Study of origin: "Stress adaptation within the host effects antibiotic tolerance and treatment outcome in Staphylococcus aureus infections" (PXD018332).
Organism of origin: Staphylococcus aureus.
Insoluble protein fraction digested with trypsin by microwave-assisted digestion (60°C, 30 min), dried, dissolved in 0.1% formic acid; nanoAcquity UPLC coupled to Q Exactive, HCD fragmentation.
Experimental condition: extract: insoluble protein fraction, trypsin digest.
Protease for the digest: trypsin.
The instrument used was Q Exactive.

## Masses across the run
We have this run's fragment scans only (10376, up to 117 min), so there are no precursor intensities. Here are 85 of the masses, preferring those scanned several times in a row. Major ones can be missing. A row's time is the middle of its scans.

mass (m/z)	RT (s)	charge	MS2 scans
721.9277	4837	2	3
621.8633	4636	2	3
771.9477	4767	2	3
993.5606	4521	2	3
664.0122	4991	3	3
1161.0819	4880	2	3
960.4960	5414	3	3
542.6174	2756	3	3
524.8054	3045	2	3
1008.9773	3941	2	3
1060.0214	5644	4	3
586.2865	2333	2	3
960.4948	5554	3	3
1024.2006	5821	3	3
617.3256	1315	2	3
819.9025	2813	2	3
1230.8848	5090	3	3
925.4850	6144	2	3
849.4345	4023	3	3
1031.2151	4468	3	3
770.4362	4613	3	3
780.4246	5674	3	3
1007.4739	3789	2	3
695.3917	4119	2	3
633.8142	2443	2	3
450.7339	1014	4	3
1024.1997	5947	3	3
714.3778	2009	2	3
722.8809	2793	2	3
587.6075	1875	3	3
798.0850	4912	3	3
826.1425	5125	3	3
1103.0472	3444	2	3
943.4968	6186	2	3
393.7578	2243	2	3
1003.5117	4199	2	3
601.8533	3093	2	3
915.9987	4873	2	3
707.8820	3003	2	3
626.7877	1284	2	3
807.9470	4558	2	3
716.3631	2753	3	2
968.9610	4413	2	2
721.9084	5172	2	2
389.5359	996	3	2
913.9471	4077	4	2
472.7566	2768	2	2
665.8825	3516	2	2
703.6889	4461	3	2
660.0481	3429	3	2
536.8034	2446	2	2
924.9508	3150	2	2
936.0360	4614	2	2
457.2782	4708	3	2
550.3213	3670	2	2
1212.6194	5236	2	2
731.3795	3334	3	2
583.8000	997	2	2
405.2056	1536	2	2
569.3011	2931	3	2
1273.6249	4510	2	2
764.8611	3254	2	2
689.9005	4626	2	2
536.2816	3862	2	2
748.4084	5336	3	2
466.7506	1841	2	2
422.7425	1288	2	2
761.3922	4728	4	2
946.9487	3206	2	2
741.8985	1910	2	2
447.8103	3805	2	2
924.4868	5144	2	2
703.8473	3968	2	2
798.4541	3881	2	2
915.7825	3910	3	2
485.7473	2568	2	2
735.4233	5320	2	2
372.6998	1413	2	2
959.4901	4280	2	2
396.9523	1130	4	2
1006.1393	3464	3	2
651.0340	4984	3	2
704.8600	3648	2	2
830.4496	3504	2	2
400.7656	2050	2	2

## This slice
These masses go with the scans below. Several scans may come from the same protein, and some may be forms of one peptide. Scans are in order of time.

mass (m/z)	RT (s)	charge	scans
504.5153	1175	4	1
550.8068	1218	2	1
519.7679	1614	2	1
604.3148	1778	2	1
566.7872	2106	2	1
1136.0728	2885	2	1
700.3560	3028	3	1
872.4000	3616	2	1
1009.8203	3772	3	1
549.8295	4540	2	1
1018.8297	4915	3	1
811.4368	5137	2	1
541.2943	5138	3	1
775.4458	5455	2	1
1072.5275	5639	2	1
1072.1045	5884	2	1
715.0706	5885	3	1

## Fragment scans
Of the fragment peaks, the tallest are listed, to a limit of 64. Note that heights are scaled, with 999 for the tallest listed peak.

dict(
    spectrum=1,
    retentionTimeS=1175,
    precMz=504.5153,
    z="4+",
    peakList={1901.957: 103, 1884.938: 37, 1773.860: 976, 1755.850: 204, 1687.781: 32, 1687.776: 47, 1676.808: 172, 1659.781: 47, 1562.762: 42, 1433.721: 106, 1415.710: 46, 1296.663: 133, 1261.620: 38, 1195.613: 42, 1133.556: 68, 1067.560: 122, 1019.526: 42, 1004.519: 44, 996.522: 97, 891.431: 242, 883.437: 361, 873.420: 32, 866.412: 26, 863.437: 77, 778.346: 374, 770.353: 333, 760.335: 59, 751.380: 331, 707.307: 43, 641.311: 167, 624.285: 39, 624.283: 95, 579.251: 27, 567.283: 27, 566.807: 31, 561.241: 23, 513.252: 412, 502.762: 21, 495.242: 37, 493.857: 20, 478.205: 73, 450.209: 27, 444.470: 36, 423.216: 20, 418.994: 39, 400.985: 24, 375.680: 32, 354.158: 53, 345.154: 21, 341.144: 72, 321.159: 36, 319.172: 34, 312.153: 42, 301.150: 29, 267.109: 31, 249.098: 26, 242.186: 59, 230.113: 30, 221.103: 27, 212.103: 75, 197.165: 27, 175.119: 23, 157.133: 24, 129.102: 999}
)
Peptide matches:
* IKPNEHTQAIIEQHGGSR - very high
Source protein: tRNA uridine 5-carboxymethylaminomethyl modification enzyme MnmG (mnmG, P64229)
Explained peaks:
- y16, 1773.860
- y5, 513.252
- y8, 883.437
- y7, 770.353
- y16-H2O, 1755.850
- y15, 1676.808
- y6, 641.311
- y12, 1296.663
- y10, 1067.560
- y13, 1433.721
- y17, 1901.957
- y9, 996.522
- internal PN, 212.103
- internal PNEH, 478.205
- internal PNE, 341.144
- b2, 242.186
- y15-NH3, 1659.781
- y13-H2O, 1415.710
- internal PNEHTQ, 707.307
- y14, 1562.762
- b9, 1019.526
- y11, 1195.613
- y6-H2O++, 312.153
- y6-NH3, 624.285
- y5-H2O, 495.242
- y17-NH3, 1884.938
- y6++, 321.159
- y3, 319.172
- b10++, 566.807
- internal EH, 267.109
- internal TQ, 230.113
- internal TQA, 301.150
- internal PNEHT, 579.251
- y8-NH3, 866.412
- internal EH-H2O, 249.098
- y1, 175.119

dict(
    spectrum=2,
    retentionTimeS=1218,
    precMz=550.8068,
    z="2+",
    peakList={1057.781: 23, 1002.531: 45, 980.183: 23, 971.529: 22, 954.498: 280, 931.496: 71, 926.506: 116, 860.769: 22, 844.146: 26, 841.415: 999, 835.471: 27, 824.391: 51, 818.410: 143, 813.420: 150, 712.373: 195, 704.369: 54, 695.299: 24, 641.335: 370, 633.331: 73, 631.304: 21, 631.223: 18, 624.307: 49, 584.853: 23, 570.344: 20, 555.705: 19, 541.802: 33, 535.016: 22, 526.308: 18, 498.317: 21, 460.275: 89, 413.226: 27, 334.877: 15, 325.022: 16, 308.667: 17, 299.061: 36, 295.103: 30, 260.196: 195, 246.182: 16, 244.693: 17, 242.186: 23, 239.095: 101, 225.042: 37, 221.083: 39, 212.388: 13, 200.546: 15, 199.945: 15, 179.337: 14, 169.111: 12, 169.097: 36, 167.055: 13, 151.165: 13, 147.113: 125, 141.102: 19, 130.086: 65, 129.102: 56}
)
Peptide matches:
* RQQIDAEIK - very high
Source protein: tRNA uridine 5-carboxymethylaminomethyl modification enzyme MnmG (mnmG, P64229)
Explained peaks:
- b7, 841.415
- b5, 641.335
- b8, 954.498
- y2, 260.196
- b6, 712.373
- a7, 813.420
- y1, 147.113
- a8, 926.506
- y4, 460.275
- y1-NH3, 130.086
- y1-H2O, 129.102
- b7-NH3, 824.391
- b5-NH3, 624.307
- parent-H2O++, 541.802
- b3, 413.226
- y2-H2O, 242.186
- a4, 498.317
- b4, 526.308

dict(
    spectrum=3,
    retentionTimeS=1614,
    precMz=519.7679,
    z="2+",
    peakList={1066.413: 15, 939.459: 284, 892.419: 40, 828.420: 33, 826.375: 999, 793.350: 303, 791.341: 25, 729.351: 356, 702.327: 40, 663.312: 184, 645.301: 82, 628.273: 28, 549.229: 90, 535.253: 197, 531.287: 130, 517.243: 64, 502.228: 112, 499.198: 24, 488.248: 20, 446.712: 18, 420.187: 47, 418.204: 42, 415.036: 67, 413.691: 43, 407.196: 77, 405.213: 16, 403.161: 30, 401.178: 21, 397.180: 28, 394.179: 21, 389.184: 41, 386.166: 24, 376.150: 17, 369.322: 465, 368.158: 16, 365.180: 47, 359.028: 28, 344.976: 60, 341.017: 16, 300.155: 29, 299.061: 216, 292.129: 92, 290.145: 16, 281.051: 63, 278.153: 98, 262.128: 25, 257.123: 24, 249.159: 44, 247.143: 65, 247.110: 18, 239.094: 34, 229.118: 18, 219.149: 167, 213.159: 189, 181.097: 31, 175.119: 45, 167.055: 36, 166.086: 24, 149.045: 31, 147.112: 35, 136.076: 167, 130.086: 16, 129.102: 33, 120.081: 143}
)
Peptide matches:
* VLYQQEMK - very high
Source protein: tRNA uridine 5-carboxymethylaminomethyl modification enzyme MnmG (mnmG, P64229)
Explained peaks:
- y6, 826.375
- y7, 939.459
- y4, 535.253
- b2, 213.159
- y5, 663.312
- imm(Y), 136.076
- y2, 278.153
- internal YQ, 292.129
- internal YQQE, 549.229
- y5-H2O, 645.301
- y3, 407.196
- y4-H2O, 517.243
- internal YQQ, 420.187
- y6++, 413.691
- y3-H2O, 389.184
- b7, 892.419
- y1, 147.112
- y1-H2O, 129.102
- internal QQ, 257.123
- internal QQE, 386.166
- internal QQE-H2O, 368.158
- y1-NH3, 130.086
- internal LYQ, 405.213

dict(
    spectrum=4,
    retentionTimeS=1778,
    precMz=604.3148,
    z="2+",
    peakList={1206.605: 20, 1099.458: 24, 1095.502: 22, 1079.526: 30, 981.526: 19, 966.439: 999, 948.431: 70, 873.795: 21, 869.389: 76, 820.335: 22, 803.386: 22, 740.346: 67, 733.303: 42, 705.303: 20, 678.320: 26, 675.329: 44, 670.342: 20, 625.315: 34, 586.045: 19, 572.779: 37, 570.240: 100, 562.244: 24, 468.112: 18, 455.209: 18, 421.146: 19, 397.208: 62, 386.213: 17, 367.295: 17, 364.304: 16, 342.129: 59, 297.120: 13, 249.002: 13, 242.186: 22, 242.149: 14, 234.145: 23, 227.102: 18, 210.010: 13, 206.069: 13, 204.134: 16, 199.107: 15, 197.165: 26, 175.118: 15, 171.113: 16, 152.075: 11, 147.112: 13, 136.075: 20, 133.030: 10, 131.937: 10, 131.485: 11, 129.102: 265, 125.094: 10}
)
Peptide matches:
* KIPEDLDYSK - very high
Source protein: tRNA uridine 5-carboxymethylaminomethyl modification enzyme MnmG (mnmG, P64229)
Explained peaks:
- y8, 966.439
- y1-H2O, 129.102
- internal PEDLD, 570.240
- y7, 869.389
- y8-H2O, 948.431
- y6, 740.346
- y3, 397.208
- internal PED, 342.129
- internal PEDLDY, 733.303
- y5, 625.315
- y9, 1079.526
- y2, 234.145
- b2, 242.186
- imm(Y), 136.075
- internal PE, 227.102
- internal PE-CO, 199.107
- y1, 147.112

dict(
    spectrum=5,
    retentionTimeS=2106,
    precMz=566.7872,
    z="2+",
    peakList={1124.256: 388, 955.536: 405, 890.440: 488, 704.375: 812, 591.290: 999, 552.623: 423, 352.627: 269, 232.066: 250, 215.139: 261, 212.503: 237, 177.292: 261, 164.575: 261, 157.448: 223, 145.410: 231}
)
Peptide matches:
* EIDALGGQMAK - high
Source protein: tRNA uridine 5-carboxymethylaminomethyl modification enzyme MnmG (mnmG, P64229)
Explained peaks:
- y6, 591.290
- y7, 704.375
- y9, 890.440
- a2, 215.139

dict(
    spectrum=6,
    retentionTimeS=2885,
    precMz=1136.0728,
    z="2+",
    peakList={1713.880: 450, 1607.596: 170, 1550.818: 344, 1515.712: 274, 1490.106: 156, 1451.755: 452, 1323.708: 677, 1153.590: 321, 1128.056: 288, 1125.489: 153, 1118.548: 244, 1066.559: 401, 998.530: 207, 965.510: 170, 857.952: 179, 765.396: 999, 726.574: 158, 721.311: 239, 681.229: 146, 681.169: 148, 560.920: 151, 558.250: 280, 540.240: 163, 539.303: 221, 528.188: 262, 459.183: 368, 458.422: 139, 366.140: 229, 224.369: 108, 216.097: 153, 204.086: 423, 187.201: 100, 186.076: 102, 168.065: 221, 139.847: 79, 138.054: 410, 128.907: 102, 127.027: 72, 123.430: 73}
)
Peptide matches:
* NTNEVYVQGLSTSLPEHVQR - very high
Source protein: tRNA uridine 5-carboxymethylaminomethyl modification enzyme MnmG (mnmG, P64229)
Explained peaks:
- y6, 765.396
- y12, 1323.708
- y13, 1451.755
- y15, 1713.880
- y9, 1066.559
- b4, 459.183
- y14, 1550.818
- y10, 1153.590
- b5, 558.250
- b10, 1118.548
- b6, 721.311
- y4, 539.303
- y8, 965.510
- b5-H2O, 540.240
- b2, 216.097

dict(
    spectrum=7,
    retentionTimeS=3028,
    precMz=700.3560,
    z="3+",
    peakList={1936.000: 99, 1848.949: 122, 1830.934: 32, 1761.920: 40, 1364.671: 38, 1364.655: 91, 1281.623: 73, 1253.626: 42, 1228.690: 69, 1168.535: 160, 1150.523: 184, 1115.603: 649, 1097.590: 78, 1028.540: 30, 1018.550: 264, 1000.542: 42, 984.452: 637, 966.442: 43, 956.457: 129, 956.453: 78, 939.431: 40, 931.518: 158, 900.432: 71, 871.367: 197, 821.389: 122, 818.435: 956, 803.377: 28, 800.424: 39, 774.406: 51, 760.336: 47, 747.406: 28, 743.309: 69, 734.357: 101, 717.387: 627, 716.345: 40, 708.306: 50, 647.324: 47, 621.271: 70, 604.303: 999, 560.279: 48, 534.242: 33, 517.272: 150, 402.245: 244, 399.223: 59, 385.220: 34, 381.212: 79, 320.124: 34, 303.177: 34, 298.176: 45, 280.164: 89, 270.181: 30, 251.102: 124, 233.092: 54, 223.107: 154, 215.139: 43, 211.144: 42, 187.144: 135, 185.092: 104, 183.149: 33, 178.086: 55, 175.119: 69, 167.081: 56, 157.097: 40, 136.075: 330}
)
Peptide matches:
* YSSGPNHQLPSITLSDNLR - very high
Source protein: tRNA uridine 5-carboxymethylaminomethyl modification enzyme MnmG (mnmG, P64229)
Explained peaks:
- y5, 604.303
- y7, 818.435
- y10, 1115.603
- b9, 984.452
- y6, 717.387
- imm(Y), 136.075
- y9, 1018.550
- y3, 402.245
- b8, 871.367
- b11-H2O, 1150.523
- b11, 1168.535
- y8, 931.518
- a2, 223.107
- y4, 517.272
- internal IT-CO, 187.144
- a9, 956.457
- b2, 251.102
- y17, 1848.949
- internal PS, 185.092
- y18, 1936.000
- b13-H2O, 1364.655
- internal LPS-H2O, 280.164
- y10-H2O, 1097.590
- b12, 1281.623
- y1, 175.119
- y11, 1228.690
- b7, 743.309
- internal PSIT, 399.223
- internal PS-H2O, 167.081
- b2-H2O, 233.092
- internal LPS, 298.176
- internal IT, 215.139
- b9-H2O, 966.442
- y9-H2O, 1000.542
- internal LP, 211.144
- a12, 1253.626
- y16, 1761.920
- internal PS-CO, 157.097
- y7-H2O, 800.424
- b3-H2O, 320.124
- y3-NH3, 385.220
- internal LP-CO, 183.149
- y17-H2O, 1830.934
- y13++, 747.406

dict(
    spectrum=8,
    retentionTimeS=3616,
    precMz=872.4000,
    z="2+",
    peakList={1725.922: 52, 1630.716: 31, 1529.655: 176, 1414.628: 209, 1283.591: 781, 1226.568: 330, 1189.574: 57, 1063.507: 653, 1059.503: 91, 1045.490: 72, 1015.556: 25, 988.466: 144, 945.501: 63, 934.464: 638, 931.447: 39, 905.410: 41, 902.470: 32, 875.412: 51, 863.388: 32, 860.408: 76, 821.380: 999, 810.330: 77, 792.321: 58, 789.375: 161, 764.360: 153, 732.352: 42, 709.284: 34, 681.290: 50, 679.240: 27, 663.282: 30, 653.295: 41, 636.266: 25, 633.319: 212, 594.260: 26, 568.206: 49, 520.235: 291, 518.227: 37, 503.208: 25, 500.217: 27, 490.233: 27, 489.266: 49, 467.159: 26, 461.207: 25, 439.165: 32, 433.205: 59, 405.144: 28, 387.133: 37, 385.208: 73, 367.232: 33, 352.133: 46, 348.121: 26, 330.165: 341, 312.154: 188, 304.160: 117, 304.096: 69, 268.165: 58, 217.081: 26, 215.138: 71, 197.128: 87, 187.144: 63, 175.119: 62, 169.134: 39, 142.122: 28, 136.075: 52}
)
Peptide matches:
* LTDMGYELGMISEER - very high
Source protein: tRNA uridine 5-carboxymethylaminomethyl modification enzyme MnmG (mnmG, P64229)
Explained peaks:
- y7, 821.380
- y11, 1283.591
- y9, 1063.507
- y8, 934.464
- b3, 330.165
- y10, 1226.568
- y4, 520.235
- y5, 633.319
- y12, 1414.628
- b3-H2O, 312.154
- y13, 1529.655
- y6, 764.360
- y2, 304.160
- b2-H2O, 197.128
- b7, 810.330
- y9-H2O, 1045.490
- b2, 215.138
- internal DMG, 304.096
- a2, 187.144
- y1, 175.119
- y3, 433.205
- b7-H2O, 792.321
- imm(Y), 136.075
- b6, 681.290
- internal MGY, 352.133
- b8-H2O, 905.410
- a6, 653.295
- b5, 518.227
- parent-H2O++, 863.388
- y14, 1630.716
- b6-H2O, 663.282
- internal TDMG, 405.144
- a5, 490.233
- b5-H2O, 500.217
- internal DMGY, 467.159
- internal TDM, 348.121
- internal TD, 217.081
- b4, 461.207
- y4-NH3, 503.208

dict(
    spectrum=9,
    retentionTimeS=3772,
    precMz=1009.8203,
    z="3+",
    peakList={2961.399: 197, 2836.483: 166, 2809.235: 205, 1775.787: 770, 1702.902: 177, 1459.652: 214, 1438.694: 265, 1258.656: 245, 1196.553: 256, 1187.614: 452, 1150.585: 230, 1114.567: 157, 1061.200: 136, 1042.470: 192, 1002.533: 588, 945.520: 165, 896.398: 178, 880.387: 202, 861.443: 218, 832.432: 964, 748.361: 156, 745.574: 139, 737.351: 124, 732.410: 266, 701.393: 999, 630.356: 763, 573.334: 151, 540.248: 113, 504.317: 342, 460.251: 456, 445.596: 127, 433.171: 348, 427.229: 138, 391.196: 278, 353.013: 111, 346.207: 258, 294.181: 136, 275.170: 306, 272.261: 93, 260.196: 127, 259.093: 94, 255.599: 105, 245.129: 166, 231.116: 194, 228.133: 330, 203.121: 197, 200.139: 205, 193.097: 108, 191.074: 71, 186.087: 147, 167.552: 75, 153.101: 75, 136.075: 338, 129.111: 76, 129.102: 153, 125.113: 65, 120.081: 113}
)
Peptide matches:
* NLYTAGQINGTSGYEEAAGQGLMAGINAAGK - very high
Source protein: tRNA uridine 5-carboxymethylaminomethyl modification enzyme MnmG (mnmG, P64229)
Explained peaks:
- y8, 701.393
- y9, 832.432
- y7, 630.356
- y11, 1002.533
- y5, 460.251
- y13, 1187.614
- imm(Y), 136.075
- b2, 228.133
- y3, 275.170
- b3, 391.196
- y4, 346.207
- y14, 1258.656
- b8, 861.443
- a2, 200.139
- y10, 945.520
- b7, 748.361
- y1-H2O, 129.102
- y6, 573.334
- internal GQ, 186.087
- internal EE, 259.093

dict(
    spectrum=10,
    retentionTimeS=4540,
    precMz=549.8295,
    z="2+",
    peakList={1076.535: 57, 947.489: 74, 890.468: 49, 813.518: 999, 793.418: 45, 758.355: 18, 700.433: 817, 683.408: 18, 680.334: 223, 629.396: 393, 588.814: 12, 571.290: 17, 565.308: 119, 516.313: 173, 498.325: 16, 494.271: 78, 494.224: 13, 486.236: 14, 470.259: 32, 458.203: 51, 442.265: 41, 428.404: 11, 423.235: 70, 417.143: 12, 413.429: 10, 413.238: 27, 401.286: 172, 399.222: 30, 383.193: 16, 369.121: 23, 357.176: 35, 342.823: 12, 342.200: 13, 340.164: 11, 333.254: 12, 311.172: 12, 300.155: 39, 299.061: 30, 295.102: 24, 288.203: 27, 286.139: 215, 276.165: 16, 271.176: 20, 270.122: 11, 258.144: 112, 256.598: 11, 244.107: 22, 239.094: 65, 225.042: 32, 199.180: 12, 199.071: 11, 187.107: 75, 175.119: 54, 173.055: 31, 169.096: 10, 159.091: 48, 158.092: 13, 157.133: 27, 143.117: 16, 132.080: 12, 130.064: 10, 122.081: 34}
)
Peptide matches:
* DGILAIDLLR - very high
Source protein: tRNA uridine 5-carboxymethylaminomethyl modification enzyme MnmG (mnmG, P64229)
Explained peaks:
- y7, 813.518
- y6, 700.433
- y5, 629.396
- b3, 286.139
- y4, 516.313
- y3, 401.286
- a3, 258.144
- y1, 175.119
- a5, 442.265
- internal AID, 300.155
- b5, 470.259
- b2, 173.055
- b4, 399.222
- internal LAID, 413.238
- y2, 288.203
- y2-NH3, 271.176
- y6-NH3, 683.408
- internal IDL, 342.200
- y1-NH3, 158.092

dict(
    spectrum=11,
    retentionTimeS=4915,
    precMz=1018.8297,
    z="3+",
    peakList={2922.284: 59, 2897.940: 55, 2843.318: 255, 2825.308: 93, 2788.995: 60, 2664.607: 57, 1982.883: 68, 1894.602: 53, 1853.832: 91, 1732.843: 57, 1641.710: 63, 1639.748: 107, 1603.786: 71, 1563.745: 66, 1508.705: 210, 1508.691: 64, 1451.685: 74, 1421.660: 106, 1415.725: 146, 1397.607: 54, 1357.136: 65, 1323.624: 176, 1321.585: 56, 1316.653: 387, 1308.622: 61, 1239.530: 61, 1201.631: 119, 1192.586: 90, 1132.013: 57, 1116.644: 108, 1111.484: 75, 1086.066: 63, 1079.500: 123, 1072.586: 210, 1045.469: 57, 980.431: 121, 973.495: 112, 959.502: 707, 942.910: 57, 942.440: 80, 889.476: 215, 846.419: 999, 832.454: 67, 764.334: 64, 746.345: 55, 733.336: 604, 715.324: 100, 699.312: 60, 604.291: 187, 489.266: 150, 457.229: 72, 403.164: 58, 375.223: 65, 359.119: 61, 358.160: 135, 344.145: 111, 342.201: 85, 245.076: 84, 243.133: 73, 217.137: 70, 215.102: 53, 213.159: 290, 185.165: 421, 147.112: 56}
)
Peptide matches:
* VIEDEENLHIMQGMVDELIIEDNEVK - high
Source protein: tRNA uridine 5-carboxymethylaminomethyl modification enzyme MnmG (mnmG, P64229)
Explained peaks:
- y7, 846.419
- y8, 959.502
- y6, 733.336
- a2, 185.165
- y11, 1316.653
- b2, 213.159
- y9, 1072.586
- b13, 1508.705
- y5, 604.291
- b11, 1323.624
- y4, 489.266
- y12, 1415.725
- internal IED, 358.160
- b9, 1079.500
- y10, 1201.631
- internal VDE, 344.145
- b14, 1639.748
- y24++, 1421.660
- b16, 1853.832
- b10, 1192.586
- b3, 342.201
- internal ED, 245.076
- b8, 942.440
- b12, 1451.685
- internal IE, 243.133
- b4, 457.229
- y14, 1603.786
- b17, 1982.883
- y3, 375.223
- y23++, 1357.136
- internal EDN, 359.119
- internal GMVD, 403.164
- y1, 147.112
- b13-NH3++, 746.345
- internal VD, 215.102

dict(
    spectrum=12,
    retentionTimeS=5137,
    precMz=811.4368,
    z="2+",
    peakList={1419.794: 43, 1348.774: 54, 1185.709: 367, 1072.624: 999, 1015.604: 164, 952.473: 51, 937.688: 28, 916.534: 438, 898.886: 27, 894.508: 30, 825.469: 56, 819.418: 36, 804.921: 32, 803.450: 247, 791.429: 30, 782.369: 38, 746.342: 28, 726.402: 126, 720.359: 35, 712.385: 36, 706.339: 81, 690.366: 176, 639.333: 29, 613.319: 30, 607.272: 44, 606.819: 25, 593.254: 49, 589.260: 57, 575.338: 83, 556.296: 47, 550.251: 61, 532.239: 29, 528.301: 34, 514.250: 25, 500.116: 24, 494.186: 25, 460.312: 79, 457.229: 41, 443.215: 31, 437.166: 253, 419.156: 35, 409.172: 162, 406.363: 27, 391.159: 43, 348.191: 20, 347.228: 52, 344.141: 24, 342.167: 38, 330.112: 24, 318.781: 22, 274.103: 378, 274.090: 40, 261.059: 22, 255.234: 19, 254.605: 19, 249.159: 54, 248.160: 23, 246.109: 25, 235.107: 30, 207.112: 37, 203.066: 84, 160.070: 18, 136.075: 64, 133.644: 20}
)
Peptide matches:
* SDAYIGVLIDDLVTK - very high
Source protein: tRNA uridine 5-carboxymethylaminomethyl modification enzyme MnmG (mnmG, P64229)
Explained peaks:
- y10, 1072.624
- y8, 916.534
- b3, 274.103
- y11, 1185.709
- b4, 437.166
- y7, 803.450
- y6, 690.366
- y9, 1015.604
- a4, 409.172
- b2, 203.066
- y5, 575.338
- b7, 706.339
- y4, 460.312
- imm(Y), 136.075
- b5, 550.251
- b6-H2O, 589.260
- y12, 1348.774
- y3, 347.228
- b6, 607.272
- internal LIDD, 457.229
- internal AY-CO, 207.112
- b8, 819.418
- b4-H2O, 419.156
- y10-NH3++, 528.301
- internal DDLV, 443.215
- a8, 791.429
- internal AY, 235.107
- b5-H2O, 532.239
- a3, 246.109
- y2, 248.160
- internal AYI, 348.191

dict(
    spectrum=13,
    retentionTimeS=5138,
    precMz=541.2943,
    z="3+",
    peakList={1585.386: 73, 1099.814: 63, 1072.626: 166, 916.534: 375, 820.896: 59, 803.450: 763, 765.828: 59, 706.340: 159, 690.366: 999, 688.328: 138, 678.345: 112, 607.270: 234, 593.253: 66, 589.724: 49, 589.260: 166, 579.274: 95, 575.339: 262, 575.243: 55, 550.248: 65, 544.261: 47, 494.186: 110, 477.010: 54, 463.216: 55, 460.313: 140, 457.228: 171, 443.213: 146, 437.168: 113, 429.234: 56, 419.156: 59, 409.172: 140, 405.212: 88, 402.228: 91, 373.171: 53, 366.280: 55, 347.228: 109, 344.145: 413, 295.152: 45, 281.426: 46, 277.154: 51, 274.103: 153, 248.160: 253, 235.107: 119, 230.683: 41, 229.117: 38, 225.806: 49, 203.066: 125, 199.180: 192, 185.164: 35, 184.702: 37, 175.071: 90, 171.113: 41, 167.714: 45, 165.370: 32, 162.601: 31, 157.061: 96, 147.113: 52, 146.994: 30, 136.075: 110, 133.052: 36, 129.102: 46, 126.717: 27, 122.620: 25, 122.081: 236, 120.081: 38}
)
Same neutral mass as scan 12, in a different charge state and at about the same time. Recurring here: that scan's y2, y3, y4, y5, y6, y7, y8 and y10.
Peptide matches:
* SDAYIGVLIDDLVTK - very high
Source protein: tRNA uridine 5-carboxymethylaminomethyl modification enzyme MnmG (mnmG, P64229)
Explained peaks:
- y6, 690.366
- y7, 803.450
- internal IDD, 344.145
- y8, 916.534
- y5, 575.339
- y2, 248.160
- b6, 607.270
- internal LIDD, 457.228
- b6-H2O, 589.260
- y10, 1072.626
- b7, 706.340
- b3, 274.103
- internal DDLV, 443.213
- y4, 460.313
- a4, 409.172
- b7-H2O, 688.328
- b2, 203.066
- internal AY, 235.107
- b4, 437.168
- a7, 678.345
- imm(Y), 136.075
- y3, 347.228
- a6, 579.274
- y7++, 402.228
- a2, 175.071
- internal AYIG, 405.212
- b5, 550.248
- b4-H2O, 419.156
- internal DLVT, 429.234
- internal DAYI, 463.216
- y1, 147.113
- internal YI, 277.154
- y1-H2O, 129.102
- internal IG, 171.113
- internal ID, 229.117

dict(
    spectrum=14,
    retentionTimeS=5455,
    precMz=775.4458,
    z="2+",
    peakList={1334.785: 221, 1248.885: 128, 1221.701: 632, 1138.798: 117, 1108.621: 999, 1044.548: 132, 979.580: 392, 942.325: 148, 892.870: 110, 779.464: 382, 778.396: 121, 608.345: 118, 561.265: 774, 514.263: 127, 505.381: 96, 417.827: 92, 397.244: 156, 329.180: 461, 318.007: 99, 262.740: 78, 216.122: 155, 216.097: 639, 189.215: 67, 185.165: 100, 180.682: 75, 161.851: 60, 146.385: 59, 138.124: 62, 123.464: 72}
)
Peptide matches:
* TNLLESIYTLALAK - high
Source protein: DNA replication and repair protein RecF (recF, P68863)
Explained peaks:
- y10, 1108.621
- b2, 216.097
- y11, 1221.701
- b3, 329.180
- y9, 979.580
- y7, 779.464
- y12, 1334.785

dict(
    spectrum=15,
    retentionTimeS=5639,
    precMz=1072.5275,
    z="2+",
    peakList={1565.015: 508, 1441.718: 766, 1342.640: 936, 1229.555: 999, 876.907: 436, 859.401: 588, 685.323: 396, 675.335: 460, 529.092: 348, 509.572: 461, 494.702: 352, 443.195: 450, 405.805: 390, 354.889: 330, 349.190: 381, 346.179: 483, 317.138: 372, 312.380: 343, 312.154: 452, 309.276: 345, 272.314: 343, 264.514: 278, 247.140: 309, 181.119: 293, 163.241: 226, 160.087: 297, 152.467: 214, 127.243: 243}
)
Peptide matches:
* DLTMLEVLNQQFAEYAMK - high
Source protein: DNA replication and repair protein RecF (recF, P68863)
Explained peaks:
- y10, 1229.555
- y11, 1342.640
- y12, 1441.718
- y7, 859.401
- internal LTM, 346.179
- b3-H2O, 312.154
- b4-H2O, 443.195
- b6-H2O, 685.323
- y3, 349.190

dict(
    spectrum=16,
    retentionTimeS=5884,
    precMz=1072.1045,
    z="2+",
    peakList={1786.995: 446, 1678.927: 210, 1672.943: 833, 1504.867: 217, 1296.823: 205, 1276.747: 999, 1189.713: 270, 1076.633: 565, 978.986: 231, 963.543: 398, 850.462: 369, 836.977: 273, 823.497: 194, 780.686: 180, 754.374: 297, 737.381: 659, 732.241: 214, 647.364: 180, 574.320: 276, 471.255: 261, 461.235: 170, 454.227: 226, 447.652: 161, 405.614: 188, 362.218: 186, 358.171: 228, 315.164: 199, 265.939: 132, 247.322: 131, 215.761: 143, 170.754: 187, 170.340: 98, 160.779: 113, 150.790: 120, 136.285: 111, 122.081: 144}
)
Peptide matches:
* ISGVNPADISILLIYLEQGK - very high
Source protein: tRNA uridine 5-carboxymethylaminomethyl modification enzyme MnmG (mnmG, P64229)
Explained peaks:
- y11, 1276.747
- y15, 1672.943
- y6, 737.381
- y9, 1076.633
- y16, 1786.995
- y8, 963.543
- y7, 850.462
- b8, 754.374
- y5, 574.320
- y15++, 836.977
- y10, 1189.713
- b5, 471.255
- internal SGVN, 358.171
- b5-NH3, 454.227
- y13, 1504.867
- y3-NH3, 315.164
- y4, 461.235

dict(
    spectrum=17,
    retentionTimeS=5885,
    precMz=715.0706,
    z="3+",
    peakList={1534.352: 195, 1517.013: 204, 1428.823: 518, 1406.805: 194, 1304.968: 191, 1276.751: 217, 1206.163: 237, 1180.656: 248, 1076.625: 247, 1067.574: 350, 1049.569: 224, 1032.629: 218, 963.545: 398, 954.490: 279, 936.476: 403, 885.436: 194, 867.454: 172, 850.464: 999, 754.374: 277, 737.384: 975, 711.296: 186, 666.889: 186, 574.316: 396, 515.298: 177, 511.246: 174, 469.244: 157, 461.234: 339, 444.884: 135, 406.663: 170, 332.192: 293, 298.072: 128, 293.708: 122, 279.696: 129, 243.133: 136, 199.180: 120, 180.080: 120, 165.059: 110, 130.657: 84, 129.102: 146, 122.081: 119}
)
The same neutral mass as scan 16, at another charge and at about the same time. Shared peaks include scan 16's b8, y4, y5, y6, y7, y8, y9 and y11.
Peptide matches:
* ISGVNPADISILLIYLEQGK - very high
Source protein: tRNA uridine 5-carboxymethylaminomethyl modification enzyme MnmG (mnmG, P64229)
Explained peaks:
- y7, 850.464
- y6, 737.384
- b10-H2O, 936.476
- y8, 963.545
- y5, 574.316
- b11, 1067.574
- y4, 461.234
- y3, 332.192
- b10, 954.490
- b8, 754.374
- b12, 1180.656
- y9, 1076.625
- b11-H2O, 1049.569
- y11, 1276.751
- b14, 1406.805
- b9, 867.454
- y1-H2O, 129.102
- internal LE, 243.133

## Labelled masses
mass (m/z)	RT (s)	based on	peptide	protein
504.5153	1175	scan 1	IKPNEHTQAIIEQHGGSR	mnmG
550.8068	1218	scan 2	RQQIDAEIK	mnmG
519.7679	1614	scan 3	VLYQQEMK	mnmG
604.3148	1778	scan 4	KIPEDLDYSK	mnmG
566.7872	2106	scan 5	EIDALGGQMAK	mnmG
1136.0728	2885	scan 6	NTNEVYVQGLSTSLPEHVQR	mnmG
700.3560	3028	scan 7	YSSGPNHQLPSITLSDNLR	mnmG
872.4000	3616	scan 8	LTDMGYELGMISEER	mnmG
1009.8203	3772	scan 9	NLYTAGQINGTSGYEEAAGQGLMAGINAAGK	mnmG
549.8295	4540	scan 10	DGILAIDLLR	mnmG
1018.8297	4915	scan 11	VIEDEENLHIMQGMVDELIIEDNEVK	mnmG
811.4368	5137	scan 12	SDAYIGVLIDDLVTK	mnmG
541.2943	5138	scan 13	SDAYIGVLIDDLVTK	mnmG
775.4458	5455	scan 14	TNLLESIYTLALAK	recF
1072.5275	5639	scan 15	DLTMLEVLNQQFAEYAMK	recF
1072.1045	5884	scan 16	ISGVNPADISILLIYLEQGK	mnmG
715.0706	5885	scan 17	ISGVNPADISILLIYLEQGK	mnmG

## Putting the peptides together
- Scans 1, 2, 3, 4, 5, 6, 7, 8, 9, 10, 11, 12, 13, 16 and 17: 13 peptides of tRNA uridine 5-carboxymethylaminomethyl modification enzyme MnmG (mnmG, P64229). These scans cover residues 60-70, 100-107, 109-134, 168-186, 300-319, 361-391, 403-417, 445-459, 467-475, 482-499, 502-511, 565-574 and 600-619 of its 625 residues.
- Scans 14 and 15: 2 peptides of DNA replication and repair protein RecF (recF, P68863). These scans cover residues 37-50 and 174-191 of its 370 residues.